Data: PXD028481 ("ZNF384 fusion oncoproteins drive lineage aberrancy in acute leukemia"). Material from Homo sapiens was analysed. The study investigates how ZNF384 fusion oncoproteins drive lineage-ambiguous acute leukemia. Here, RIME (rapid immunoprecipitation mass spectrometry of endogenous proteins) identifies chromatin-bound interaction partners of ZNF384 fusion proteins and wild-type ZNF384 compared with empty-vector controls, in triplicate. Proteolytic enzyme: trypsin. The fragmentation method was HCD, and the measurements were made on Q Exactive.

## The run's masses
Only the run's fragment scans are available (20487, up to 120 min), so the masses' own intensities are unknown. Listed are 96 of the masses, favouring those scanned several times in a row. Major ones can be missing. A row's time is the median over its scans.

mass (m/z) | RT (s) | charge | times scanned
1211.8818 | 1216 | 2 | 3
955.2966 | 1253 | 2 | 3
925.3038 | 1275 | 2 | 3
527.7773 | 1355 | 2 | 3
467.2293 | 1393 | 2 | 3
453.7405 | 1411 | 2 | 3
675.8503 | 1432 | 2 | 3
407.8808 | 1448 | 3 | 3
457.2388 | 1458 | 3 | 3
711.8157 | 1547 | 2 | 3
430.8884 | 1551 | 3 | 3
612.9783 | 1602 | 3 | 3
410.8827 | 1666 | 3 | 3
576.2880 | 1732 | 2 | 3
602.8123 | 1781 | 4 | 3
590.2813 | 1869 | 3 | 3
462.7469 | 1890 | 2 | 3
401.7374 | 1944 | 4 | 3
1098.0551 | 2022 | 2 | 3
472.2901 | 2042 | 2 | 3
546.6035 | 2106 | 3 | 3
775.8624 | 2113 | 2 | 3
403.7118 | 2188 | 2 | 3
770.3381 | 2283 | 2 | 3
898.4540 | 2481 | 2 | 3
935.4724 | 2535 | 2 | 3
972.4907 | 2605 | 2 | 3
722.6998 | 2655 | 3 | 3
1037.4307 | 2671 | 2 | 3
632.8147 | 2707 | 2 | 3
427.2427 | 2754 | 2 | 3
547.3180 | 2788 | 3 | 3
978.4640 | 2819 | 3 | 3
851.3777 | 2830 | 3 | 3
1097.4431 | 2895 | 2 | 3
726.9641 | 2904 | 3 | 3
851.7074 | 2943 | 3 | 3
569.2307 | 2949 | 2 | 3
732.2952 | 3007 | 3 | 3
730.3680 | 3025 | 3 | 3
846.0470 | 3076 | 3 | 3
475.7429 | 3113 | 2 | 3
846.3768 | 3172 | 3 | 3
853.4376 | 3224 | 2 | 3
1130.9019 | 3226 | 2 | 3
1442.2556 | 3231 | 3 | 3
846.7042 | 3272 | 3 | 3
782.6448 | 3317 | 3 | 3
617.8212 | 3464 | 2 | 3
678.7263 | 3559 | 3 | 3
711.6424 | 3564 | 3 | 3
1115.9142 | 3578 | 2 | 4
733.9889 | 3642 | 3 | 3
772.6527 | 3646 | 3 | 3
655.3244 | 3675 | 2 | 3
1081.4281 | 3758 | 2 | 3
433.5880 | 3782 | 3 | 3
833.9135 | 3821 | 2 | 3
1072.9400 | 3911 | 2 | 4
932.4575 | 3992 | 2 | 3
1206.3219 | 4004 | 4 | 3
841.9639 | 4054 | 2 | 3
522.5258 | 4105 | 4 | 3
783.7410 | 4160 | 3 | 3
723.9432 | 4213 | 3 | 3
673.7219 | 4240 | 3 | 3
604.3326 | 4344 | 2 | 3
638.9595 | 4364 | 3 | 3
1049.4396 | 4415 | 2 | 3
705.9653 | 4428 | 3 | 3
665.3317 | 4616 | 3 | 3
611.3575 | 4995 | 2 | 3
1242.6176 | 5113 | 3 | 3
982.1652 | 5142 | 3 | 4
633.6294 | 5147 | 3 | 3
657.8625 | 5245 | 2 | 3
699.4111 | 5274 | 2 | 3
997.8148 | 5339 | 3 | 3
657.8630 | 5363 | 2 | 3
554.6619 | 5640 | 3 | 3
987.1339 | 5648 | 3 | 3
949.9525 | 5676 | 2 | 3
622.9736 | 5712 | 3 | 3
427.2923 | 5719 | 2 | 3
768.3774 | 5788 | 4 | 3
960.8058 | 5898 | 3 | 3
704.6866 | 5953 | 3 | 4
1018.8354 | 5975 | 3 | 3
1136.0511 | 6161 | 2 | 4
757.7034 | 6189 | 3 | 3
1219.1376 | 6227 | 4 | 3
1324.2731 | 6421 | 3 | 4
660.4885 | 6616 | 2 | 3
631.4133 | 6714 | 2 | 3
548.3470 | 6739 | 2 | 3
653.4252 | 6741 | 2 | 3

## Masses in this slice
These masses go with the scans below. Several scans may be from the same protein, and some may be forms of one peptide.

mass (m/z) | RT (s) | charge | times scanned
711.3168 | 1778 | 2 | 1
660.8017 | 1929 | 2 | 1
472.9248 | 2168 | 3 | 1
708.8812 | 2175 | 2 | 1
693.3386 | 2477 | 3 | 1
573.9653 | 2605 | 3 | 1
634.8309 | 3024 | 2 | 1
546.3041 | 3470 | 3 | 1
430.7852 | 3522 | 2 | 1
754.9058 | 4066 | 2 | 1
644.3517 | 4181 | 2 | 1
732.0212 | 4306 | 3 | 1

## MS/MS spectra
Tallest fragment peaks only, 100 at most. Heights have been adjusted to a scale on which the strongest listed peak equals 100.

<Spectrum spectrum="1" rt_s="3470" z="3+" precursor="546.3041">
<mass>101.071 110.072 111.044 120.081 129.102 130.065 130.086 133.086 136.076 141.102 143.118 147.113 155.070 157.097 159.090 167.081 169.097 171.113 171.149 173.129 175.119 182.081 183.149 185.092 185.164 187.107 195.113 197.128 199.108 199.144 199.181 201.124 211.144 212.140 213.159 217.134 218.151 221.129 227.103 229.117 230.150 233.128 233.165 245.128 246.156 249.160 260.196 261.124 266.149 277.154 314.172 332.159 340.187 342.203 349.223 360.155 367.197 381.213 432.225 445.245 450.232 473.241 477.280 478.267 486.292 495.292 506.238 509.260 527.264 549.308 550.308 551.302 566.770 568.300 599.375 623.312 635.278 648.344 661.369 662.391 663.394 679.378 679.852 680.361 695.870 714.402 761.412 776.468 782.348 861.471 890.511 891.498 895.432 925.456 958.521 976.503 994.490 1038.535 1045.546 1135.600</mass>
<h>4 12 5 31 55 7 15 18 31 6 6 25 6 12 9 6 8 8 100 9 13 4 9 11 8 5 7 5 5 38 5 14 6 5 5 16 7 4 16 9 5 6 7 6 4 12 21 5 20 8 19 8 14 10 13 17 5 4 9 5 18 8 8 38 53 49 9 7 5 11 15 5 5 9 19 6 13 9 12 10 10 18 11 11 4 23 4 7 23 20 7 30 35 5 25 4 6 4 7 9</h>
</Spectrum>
Sequence: KTPPAPSPFDLPELK
Confidence: 99%
Protein: Chromosome-associated kinesin KIF4A (KIF4A, O95239)
Assignments: 120.081 = imm. F | 129.102 = y_1-H2O+ | 130.086 = y_1-NH3+ | 147.113 = y_1+ | 212.140 = b_2-H2O+ | 230.150 = b_2+ | 260.196 = y_2+ | 266.149 = internal-PPA | 332.159 = internal-SPF | 340.187 = internal-LPE | 360.155 = internal-PFD | 367.197 = internal-TPPA | 450.232 = internal-PPAPS | 473.241 = internal-PFDL | 477.280 = b_5-H2O+ | 478.267 = b_5-NH3+ | 486.292 = y_4+ | 495.292 = b_5+ | 599.375 = y_5+ | 661.369 = b_7-H2O+ | 679.378 = b_7+ | 695.870 = y_13-NH3++ | 714.402 = y_6+ | 861.471 = y_7+ | 958.521 = y_8+ | 1045.546 = y_9+
Probable second peptide in the scan: VVLFEMEAR/2 at m/z 547.29, with 175.119 = y_1+ | 199.144 = b_2+ | 246.156 = y_2+ | 506.238 = y_4+ | 635.278 = y_5+ | 782.348 = y_6+ | 895.432 = y_7+

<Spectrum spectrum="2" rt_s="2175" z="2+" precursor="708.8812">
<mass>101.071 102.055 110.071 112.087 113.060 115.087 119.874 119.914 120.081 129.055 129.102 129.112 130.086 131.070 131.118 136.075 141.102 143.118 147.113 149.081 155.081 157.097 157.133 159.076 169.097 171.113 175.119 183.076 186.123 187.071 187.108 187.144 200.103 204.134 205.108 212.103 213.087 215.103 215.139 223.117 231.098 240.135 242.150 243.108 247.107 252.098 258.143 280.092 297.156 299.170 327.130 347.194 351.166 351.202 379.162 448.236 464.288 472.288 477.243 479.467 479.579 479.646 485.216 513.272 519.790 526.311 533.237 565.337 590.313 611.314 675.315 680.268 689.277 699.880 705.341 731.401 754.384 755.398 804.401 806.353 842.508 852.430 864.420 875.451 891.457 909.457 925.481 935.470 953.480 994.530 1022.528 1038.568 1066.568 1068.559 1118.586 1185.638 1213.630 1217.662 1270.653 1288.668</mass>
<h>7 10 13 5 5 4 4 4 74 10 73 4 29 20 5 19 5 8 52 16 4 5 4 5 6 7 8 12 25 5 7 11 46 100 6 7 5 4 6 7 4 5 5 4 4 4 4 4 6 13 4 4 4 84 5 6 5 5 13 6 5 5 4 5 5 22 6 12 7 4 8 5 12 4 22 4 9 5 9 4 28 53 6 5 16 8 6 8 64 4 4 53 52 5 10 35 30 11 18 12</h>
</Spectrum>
Sequence: AQVARPGGDTIFGK
Confidence: 99%
Protein: Adenosine 5'-monophosphoramidase HINT1 (HINT1, P49773)
Assignments: 101.071 = imm. Q | 112.087 = imm. R-NH3 | 120.081 = imm. F | 129.102 = y_1-H2O+ | 129.112 = imm. R | 130.086 = y_1-NH3+ | 143.118 = internal-VA-CO | 147.113 = y_1+ | 155.081 = internal-PG | 171.113 = internal-VA | 183.076 = b_2-NH3+ | 186.123 = y_2-H2O+ | 187.108 = y_2-NH3+ | 187.144 = internal-TI-CO | 200.103 = b_2+ | 204.134 = y_2+ | 212.103 = internal-PGG | 215.139 = internal-TI | 299.170 = b_3+ | 327.130 = internal-PGGD | 351.202 = y_3+ | 464.288 = y_4+ | 477.243 = b_10++ | 526.311 = b_5+ | 565.337 = y_5+ | 699.880 = precursor-H2O++ | 852.430 = b_9+ | 891.457 = y_9+ | 925.481 = a_10+ | 935.470 = b_10-H2O+ | 953.480 = b_10+ | 1038.568 = a_11+ | 1066.568 = b_11+ | 1118.586 = y_11+ | 1185.638 = a_12+ | 1213.630 = b_12+ | 1217.662 = y_12+ | 1270.653 = b_13+

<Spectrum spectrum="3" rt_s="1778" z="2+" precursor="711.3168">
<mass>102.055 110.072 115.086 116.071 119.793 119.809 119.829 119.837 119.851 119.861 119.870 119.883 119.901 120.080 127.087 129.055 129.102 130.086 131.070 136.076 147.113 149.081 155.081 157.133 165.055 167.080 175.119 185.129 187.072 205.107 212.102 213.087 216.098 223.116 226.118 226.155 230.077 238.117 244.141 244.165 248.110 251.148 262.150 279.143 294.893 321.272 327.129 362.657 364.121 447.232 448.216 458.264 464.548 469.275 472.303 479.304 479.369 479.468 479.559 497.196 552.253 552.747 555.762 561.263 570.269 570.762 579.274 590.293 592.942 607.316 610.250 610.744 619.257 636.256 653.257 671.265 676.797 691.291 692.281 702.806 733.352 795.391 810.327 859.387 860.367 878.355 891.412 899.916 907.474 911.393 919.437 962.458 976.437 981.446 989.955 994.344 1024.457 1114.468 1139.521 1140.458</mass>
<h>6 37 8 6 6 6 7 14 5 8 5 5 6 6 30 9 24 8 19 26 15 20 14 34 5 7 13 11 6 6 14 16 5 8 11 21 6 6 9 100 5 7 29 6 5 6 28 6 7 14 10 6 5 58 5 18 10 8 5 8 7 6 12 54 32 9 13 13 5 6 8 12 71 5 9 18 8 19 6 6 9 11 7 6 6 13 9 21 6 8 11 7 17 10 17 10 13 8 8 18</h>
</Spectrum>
Sequence: not identified

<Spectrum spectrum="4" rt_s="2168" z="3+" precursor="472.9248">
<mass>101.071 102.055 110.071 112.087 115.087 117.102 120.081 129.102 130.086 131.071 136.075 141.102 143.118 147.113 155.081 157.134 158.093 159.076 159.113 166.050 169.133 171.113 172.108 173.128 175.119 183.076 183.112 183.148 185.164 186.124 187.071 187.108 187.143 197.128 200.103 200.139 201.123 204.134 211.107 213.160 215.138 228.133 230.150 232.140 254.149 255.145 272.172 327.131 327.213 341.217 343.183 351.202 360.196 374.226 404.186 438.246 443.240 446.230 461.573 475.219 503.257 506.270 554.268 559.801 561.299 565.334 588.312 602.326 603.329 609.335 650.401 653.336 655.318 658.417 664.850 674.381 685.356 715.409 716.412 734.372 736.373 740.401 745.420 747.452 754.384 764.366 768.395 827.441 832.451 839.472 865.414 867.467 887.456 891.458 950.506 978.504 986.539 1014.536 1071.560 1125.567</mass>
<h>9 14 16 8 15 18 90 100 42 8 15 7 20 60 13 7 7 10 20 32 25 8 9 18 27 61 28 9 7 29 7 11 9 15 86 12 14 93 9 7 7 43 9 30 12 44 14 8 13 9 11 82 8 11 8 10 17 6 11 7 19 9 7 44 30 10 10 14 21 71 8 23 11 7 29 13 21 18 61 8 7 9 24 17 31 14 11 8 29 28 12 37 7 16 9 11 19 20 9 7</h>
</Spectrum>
Same neutral mass as scan 2, at another charge and at about the same time. Shared peaks include that scan's b_2+, y_1+, y_2+, y_3+, y_5+ and y_9+.
Sequence: AQVARPGGDTIFGK
Confidence: 99%
Protein: Adenosine 5'-monophosphoramidase HINT1 (HINT1, P49773)
Assignments: 101.071 = imm. Q | 112.087 = imm. R-NH3 | 120.081 = imm. F | 129.102 = y_1-H2O+ | 130.086 = y_1-NH3+ | 147.113 = y_1+ | 172.108 = a_2+ | 183.076 = b_2-NH3+ | 186.124 = y_2-H2O+ | 187.108 = y_2-NH3+ | 200.103 = b_2+ | 204.134 = y_2+ | 255.145 = b_5-NH3++ | 327.131 = internal-PGGD | 327.213 = internal-VAR | 351.202 = y_3+ | 360.196 = b_8-H2O++ | 446.230 = y_9++ | 559.801 = y_11++ | 565.334 = y_5+ | 609.335 = y_12++ | 664.850 = y_13-NH3++ | 891.458 = y_9+

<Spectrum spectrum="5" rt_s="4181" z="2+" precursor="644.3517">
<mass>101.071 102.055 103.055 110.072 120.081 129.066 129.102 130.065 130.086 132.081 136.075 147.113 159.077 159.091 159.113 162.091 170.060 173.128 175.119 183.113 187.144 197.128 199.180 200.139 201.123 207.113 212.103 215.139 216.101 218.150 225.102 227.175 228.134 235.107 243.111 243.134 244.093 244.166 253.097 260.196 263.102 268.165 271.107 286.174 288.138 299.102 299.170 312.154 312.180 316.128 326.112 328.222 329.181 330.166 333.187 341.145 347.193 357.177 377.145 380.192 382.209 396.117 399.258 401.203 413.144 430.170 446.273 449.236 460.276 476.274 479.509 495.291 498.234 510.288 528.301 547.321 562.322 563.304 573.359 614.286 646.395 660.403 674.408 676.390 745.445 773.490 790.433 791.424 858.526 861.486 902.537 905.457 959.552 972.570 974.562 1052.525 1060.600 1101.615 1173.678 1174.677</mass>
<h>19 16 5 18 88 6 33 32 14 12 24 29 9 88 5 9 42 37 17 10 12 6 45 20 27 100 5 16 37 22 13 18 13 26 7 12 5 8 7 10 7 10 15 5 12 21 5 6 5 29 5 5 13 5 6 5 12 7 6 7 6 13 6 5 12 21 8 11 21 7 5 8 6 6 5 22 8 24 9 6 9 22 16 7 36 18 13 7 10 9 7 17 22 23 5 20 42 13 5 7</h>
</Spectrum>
Sequence: WENIATILEAK
Confidence: 99%
Protein: Chromosome-associated kinesin KIF4A (KIF4A, O95239) (or a close relative)
Assignments: 102.055 = imm. E | 129.102 = y_1-H2O+ | 130.086 = y_1-NH3+ | 147.113 = y_1+ | 159.091 = imm. W | 200.139 = y_2-H2O+ | 201.123 = y_2-NH3+ | 218.150 = y_2+ | 268.165 = internal-IAT-H2O | 286.174 = internal-IAT | 288.138 = a_2+ | 299.170 = internal-NIA | 316.128 = b_2+ | 328.222 = internal-TIL | 329.181 = y_3-H2O+ | 330.166 = y_3-NH3+ | 347.193 = y_3+ | 357.177 = internal-ENI | 399.258 = internal-IATI | 413.144 = b_3-NH3+ | 430.170 = b_3+ | 460.276 = y_4+ | 573.359 = y_5+ | 614.286 = b_5+ | 674.408 = y_6+ | 745.445 = y_7+ | 858.526 = y_8+ | 972.570 = y_9+ | 1101.615 = y_10+

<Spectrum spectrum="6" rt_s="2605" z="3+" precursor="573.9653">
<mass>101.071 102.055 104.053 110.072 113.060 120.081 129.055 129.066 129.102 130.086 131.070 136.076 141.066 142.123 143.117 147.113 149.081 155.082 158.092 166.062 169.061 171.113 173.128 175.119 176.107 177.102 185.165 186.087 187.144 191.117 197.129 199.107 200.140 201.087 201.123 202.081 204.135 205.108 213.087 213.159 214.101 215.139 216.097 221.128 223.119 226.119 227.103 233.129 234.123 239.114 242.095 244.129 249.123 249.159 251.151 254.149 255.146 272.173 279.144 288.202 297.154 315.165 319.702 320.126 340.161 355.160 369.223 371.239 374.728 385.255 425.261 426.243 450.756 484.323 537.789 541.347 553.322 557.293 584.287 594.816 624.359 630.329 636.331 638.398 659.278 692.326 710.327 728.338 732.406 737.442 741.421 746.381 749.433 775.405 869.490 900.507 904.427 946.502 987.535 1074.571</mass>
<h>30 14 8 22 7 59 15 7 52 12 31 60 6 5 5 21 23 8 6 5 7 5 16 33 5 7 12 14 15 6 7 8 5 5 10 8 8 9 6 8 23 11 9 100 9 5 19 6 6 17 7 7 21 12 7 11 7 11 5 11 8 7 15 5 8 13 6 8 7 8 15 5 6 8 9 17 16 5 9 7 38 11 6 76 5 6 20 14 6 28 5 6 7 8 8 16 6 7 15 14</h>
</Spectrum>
Sequence: THTMLGSPEQPGVIPR
Confidence: 99%
Protein: Kinesin-like protein KIF22 (KIF22, Q14807)
Assignments: 101.071 = imm. Q | 102.055 = imm. E | 104.053 = imm. M | 110.072 = imm. H | 158.092 = y_1-NH3+ | 175.119 = y_1+ | 227.103 = b_4-H2O++ | 239.114 = b_2+ | 254.149 = internal-PGV | 255.146 = y_2-NH3+ | 272.173 = y_2+ | 319.702 = y_6++ | 340.161 = b_3+ | 355.160 = internal-PEQ | 385.255 = y_3+ | 484.323 = y_4+ | 541.347 = y_5+ | 584.287 = b_5+ | 638.398 = y_6+ | 710.327 = b_7-H2O+ | 728.338 = b_7+ | 749.433 = y_7-NH3+

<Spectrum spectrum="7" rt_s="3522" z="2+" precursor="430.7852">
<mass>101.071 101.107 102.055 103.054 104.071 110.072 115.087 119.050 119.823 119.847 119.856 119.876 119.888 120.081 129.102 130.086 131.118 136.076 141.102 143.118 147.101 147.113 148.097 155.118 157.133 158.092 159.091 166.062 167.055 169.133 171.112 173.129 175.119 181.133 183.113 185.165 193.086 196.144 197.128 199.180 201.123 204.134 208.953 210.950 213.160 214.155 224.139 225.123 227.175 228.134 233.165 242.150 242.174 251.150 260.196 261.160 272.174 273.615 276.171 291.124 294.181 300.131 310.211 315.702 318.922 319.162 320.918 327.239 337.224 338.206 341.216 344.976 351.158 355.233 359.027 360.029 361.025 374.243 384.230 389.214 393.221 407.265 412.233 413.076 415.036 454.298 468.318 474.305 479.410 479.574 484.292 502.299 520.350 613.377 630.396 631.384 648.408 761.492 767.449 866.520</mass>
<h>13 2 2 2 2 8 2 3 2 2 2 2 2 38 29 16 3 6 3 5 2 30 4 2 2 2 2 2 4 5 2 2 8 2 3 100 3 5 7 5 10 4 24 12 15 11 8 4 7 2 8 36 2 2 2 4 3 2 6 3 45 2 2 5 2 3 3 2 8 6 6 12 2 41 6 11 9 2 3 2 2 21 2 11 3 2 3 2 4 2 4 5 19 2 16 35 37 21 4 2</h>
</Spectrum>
Sequence: VIQLLFK
Confidence: 99%
Protein: Chromosome-associated kinesin KIF4A (KIF4A, O95239) (or a close relative)
Assignments: 101.071 = imm. Q | 101.107 = imm. K | 120.081 = imm. F | 129.102 = y_1-H2O+ | 130.086 = y_1-NH3+ | 147.113 = y_1+ | 185.165 = a_2+ | 199.180 = internal-LL-CO | 213.160 = b_2+ | 214.155 = internal-IQ-CO | 227.175 = internal-LL | 233.165 = internal-LF-CO | 242.150 = internal-IQ | 261.160 = internal-LF | 276.171 = y_2-H2O+ | 294.181 = y_2+ | 341.216 = b_3+ | 355.233 = internal-IQL | 374.243 = internal-LLF | 407.265 = y_3+ | 454.298 = b_4+ | 468.318 = internal-IQLL | 502.299 = internal-QLLF | 520.350 = y_4+ | 631.384 = y_5-NH3+ | 648.408 = y_5+ | 761.492 = y_6+

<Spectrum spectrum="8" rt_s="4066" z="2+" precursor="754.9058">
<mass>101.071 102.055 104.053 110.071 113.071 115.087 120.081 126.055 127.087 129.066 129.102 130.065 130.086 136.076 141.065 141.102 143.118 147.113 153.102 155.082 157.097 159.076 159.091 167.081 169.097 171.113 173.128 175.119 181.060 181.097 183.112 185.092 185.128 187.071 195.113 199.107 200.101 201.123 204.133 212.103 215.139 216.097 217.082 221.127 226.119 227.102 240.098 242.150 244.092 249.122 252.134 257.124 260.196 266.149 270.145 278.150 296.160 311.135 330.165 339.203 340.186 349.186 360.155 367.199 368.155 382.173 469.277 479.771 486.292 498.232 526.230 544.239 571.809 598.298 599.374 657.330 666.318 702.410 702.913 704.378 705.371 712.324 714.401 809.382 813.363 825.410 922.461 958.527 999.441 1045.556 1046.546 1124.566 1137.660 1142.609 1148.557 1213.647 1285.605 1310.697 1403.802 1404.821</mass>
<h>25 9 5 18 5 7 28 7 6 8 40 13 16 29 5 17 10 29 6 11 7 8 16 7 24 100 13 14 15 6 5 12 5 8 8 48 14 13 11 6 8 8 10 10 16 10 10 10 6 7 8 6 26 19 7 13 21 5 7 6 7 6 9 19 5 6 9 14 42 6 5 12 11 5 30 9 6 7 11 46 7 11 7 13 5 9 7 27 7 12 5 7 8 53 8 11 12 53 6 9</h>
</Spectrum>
Compared with scan 1, this peptide measures about 128.09 Da lighter. Shared peaks include that scan's y_1+, y_2+, y_4+, y_5+, y_6+, y_8+ and y_9+. Shifted by that mass: that scan's b_5+ to 367.199 (b_4+ here).
Sequence: TPPAPSPFDLPELK
Confidence: 99%
Protein: Chromosome-associated kinesin KIF4A (KIF4A, O95239)
Assignments: 102.055 = imm. E | 120.081 = imm. F | 129.102 = y_1-H2O+ | 130.086 = y_1-NH3+ | 141.102 = internal-PA-CO | 147.113 = y_1+ | 157.097 = internal-PS-CO | 167.081 = internal-PS-H2O | 169.097 = internal-PA | 171.113 = a_2+ | 181.097 = b_2-H2O+ | 185.092 = internal-PS | 195.113 = internal-PP | 199.107 = b_2+ | 227.102 = internal-PE | 260.196 = y_2+ | 266.149 = internal-PPA | 278.150 = b_3-H2O+ | 296.160 = b_3+ | 339.203 = a_4+ | 340.186 = internal-LPE | 349.186 = b_4-H2O+ | 360.155 = internal-PFD | 367.199 = b_4+ | 479.771 = y_8++ | 486.292 = y_4+ | 544.239 = internal-PSPFD | 571.809 = y_10++ | 599.374 = y_5+ | 704.378 = y_13++ | 714.401 = y_6+ | 958.527 = y_8+ | 1045.556 = y_9+ | 1142.609 = y_10+ | 1213.647 = y_11+ | 1310.697 = y_12+

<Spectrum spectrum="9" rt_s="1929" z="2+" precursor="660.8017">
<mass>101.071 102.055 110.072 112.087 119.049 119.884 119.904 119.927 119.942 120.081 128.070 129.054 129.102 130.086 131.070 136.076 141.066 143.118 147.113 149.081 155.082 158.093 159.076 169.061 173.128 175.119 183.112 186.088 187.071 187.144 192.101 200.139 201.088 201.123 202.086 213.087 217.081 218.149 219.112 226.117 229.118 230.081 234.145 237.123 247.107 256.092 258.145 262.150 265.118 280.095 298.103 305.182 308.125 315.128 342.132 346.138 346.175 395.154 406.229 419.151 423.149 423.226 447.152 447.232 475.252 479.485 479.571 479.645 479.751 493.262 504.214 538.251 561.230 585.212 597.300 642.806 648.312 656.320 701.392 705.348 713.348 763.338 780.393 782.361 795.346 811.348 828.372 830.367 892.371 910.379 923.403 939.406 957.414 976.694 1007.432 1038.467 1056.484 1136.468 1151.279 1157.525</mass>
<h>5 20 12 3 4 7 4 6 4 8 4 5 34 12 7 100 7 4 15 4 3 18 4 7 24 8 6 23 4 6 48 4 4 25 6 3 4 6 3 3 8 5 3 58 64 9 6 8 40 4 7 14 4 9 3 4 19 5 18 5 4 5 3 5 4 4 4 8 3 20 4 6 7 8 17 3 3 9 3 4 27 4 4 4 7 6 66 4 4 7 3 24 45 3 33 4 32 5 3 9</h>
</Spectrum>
Sequence: YTVEN(+0.98)GYSTSAK
Confidence: 99%
Protein: DNA polymerase delta catalytic subunit (POLD1, P28340)
Assignments: 102.055 = imm. E | 129.102 = y_1-H2O+ | 130.086 = y_1-NH3+ | 136.076 = imm. Y | 141.066 = internal-SA-H2O | 147.113 = y_1+ | 159.076 = internal-SA | 200.139 = y_2-H2O+ | 201.123 = y_2-NH3+ | 218.149 = y_2+ | 229.118 = internal-VE | 237.123 = a_2+ | 247.107 = b_2-H2O+ | 265.118 = b_2+ | 305.182 = y_3+ | 308.125 = internal-GYS | 346.175 = b_3-H2O+ | 406.229 = y_4+ | 423.149 = internal-N(+0.98)GYS | 475.252 = y_5-H2O+ | 493.262 = y_5+ | 656.320 = y_6+ | 713.348 = y_7+ | 811.348 = y_8-NH3+ | 828.372 = y_8+ | 939.406 = y_9-H2O+ | 957.414 = y_9+ | 1038.467 = y_10-H2O+ | 1056.484 = y_10+ | 1157.525 = y_11+

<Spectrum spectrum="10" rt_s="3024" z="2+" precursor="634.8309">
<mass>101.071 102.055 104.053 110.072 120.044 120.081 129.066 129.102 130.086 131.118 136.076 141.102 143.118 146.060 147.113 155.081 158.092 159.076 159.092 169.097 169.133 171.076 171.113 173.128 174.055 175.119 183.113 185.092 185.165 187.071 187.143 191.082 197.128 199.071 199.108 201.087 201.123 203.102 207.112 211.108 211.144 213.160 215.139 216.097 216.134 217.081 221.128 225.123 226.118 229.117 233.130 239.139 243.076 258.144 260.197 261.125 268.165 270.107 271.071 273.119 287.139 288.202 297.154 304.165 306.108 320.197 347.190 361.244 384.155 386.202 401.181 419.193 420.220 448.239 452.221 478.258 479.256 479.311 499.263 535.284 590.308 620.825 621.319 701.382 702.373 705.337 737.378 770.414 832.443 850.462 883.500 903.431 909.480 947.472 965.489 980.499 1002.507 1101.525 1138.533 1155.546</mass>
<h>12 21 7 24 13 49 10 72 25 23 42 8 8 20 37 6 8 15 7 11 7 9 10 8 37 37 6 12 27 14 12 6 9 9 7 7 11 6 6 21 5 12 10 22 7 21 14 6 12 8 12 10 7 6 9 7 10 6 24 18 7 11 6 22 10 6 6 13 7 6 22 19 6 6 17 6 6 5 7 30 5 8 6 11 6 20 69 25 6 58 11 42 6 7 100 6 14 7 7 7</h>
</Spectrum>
Sequence: LM(+15.99)SARARYER
Confidence: 95%
Protein: Rap guanine nucleotide exchange factor 6 (RAPGEF6, Q8TEU7)
Assignments: 102.055 = imm. E | 104.053 = imm. M | 136.076 = imm. Y | 158.092 = y_1-NH3+ | 175.119 = y_1+ | 197.128 = b_2-CH4SO+ | 233.130 = a_2+ | 261.125 = b_2+ | 287.139 = y_2-NH3+ | 304.165 = y_2+ | 306.108 = internal-M(+15.99)SA | 401.181 = b_4-H2O+ | 419.193 = b_4+ | 832.443 = y_6-H2O+ | 850.462 = y_6+ | 947.472 = b_8-H2O+ | 965.489 = b_8+ | 1138.533 = y_9-NH3+ | 1155.546 = y_9+

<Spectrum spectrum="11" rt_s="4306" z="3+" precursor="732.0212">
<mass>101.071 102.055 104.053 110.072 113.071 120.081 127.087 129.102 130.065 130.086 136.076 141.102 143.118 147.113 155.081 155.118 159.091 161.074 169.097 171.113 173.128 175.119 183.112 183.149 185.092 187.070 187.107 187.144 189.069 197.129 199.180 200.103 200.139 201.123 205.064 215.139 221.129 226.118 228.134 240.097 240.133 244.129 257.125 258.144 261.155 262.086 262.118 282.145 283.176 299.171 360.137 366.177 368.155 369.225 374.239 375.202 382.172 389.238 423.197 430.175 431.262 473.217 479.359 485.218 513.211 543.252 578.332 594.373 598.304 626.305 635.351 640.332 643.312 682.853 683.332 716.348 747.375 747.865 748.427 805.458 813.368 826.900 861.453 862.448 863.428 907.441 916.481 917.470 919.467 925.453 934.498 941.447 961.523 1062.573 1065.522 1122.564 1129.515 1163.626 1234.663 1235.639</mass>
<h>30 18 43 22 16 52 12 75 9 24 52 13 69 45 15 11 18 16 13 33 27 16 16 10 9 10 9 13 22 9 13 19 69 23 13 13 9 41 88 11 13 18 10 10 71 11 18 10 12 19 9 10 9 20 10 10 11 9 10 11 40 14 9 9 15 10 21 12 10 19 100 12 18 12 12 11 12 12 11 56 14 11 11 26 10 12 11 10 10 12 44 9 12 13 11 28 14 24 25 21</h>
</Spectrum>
Sequence: GIGMGNIGPAGM(+15.99)GMEGIGFGINK
Confidence: 98%
Protein: Heterogeneous nuclear ribonucleoprotein M (HNRNPM, P52272)
Assignments: 102.055 = imm. E | 104.053 = imm. M | 120.081 = imm. F | 127.087 = internal-GP-CO | 129.102 = y_1-H2O+ | 130.086 = y_1-NH3+ | 141.102 = internal-PA-CO | 143.118 = a_2+ | 147.113 = y_1+ | 155.081 = internal-GP | 161.074 = internal-GM-CO | 169.097 = internal-PA | 171.113 = b_2+ | 187.070 = internal-EG | 189.069 = internal-GM | 200.139 = a_3+ | 205.064 = internal-GM(+15.99) | 226.118 = internal-GPA | 228.134 = b_3+ | 244.129 = y_2-NH3+ | 261.155 = y_2+ | 262.086 = internal-GM(+15.99)G | 262.118 = internal-GFG | 374.239 = y_3+ | 375.202 = internal-GIGF | 430.175 = internal-PAGM(+15.99)G | 431.262 = y_4+ | 513.211 = b_6-NH3+ | 578.332 = y_5+ | 626.305 = b_7-NH3+ | 635.351 = y_6+ | 747.865 = y_15++ | 748.427 = y_7+ | 805.458 = y_8+ | 907.441 = b_11-H2O+ | 916.481 = y_9-H2O+ | 917.470 = y_9-NH3+ | 925.453 = b_11+ | 934.498 = y_9+ | 1122.564 = y_11+ | 1129.515 = b_13+

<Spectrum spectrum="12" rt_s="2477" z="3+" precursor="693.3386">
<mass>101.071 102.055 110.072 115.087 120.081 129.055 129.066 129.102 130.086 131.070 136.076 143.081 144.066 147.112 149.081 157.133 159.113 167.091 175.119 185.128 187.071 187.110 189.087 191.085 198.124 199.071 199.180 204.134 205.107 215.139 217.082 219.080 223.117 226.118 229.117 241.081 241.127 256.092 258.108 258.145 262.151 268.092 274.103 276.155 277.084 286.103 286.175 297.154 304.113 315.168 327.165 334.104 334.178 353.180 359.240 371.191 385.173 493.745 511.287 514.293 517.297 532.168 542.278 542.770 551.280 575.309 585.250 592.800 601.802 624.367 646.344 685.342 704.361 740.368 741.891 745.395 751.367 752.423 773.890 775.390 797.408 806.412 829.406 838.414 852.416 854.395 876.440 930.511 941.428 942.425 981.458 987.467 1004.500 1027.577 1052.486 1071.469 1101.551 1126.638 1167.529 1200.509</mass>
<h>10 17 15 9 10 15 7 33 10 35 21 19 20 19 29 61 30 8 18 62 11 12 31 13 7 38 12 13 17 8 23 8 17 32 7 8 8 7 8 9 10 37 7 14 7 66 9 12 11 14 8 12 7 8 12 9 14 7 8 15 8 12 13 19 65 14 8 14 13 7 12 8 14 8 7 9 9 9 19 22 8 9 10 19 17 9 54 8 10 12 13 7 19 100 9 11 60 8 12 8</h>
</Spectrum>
Sequence: DTSVEGSEM(+15.99)VPGKVELQEK
Confidence: 99%
Protein: Regulator of chromosome condensation (RCC1, P18754)
Assignments: 101.071 = imm. Q | 102.055 = imm. E | 129.102 = y_1-H2O+ | 130.086 = y_1-NH3+ | 147.112 = y_1+ | 189.087 = a_2+ | 199.071 = b_2-H2O+ | 217.082 = b_2+ | 256.092 = internal-EGS-H2O | 258.145 = y_2-H2O+ | 274.103 = internal-EGS | 276.155 = y_2+ | 286.103 = b_3-H2O+ | 304.113 = b_3+ | 353.180 = internal-ELQ-H2O | 371.191 = internal-ELQ | 385.173 = b_4-H2O+ | 511.287 = internal-PGKVE | 514.293 = y_9++ | 517.297 = y_4+ | 624.367 = internal-PGKVEL | 646.344 = y_5+ | 741.891 = y_14-CH4SO++ | 773.890 = y_14++ | 806.412 = y_15-CH4SO++ | 829.406 = y_15-H2O++ | 838.414 = y_15++ | 930.511 = y_8+ | 1027.577 = y_9+ | 1126.638 = y_10+

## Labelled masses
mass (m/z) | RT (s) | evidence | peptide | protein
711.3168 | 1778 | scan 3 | unknown | -
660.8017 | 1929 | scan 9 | YTVEN(+0.98)GYSTSAK | POLD1
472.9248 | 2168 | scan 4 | AQVARPGGDTIFGK | HINT1
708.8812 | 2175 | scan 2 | AQVARPGGDTIFGK | HINT1
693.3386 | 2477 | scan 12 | DTSVEGSEM(+15.99)VPGKVELQEK | RCC1
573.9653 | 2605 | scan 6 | THTMLGSPEQPGVIPR | KIF22
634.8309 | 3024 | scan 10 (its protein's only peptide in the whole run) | LM(+15.99)SARARYER | RAPGEF6 (rests on one peptide)
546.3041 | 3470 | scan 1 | KTPPAPSPFDLPELK | KIF4A
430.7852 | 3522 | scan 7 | VIQLLFK | KIF4A (or a close relative)
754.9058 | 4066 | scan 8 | TPPAPSPFDLPELK | KIF4A
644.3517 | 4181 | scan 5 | WENIATILEAK | KIF4A (or a close relative)
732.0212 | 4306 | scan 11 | GIGMGNIGPAGM(+15.99)GMEGIGFGINK | HNRNPM

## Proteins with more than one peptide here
- Scans 1, 5, 7 and 8: 4 peptides of Chromosome-associated kinesin KIF4A (KIF4A, O95239). These scans cover residues 118-124, 854-864 and 1180-1194 of its 1232 residues. 2 of the peptides could also come from a close relative.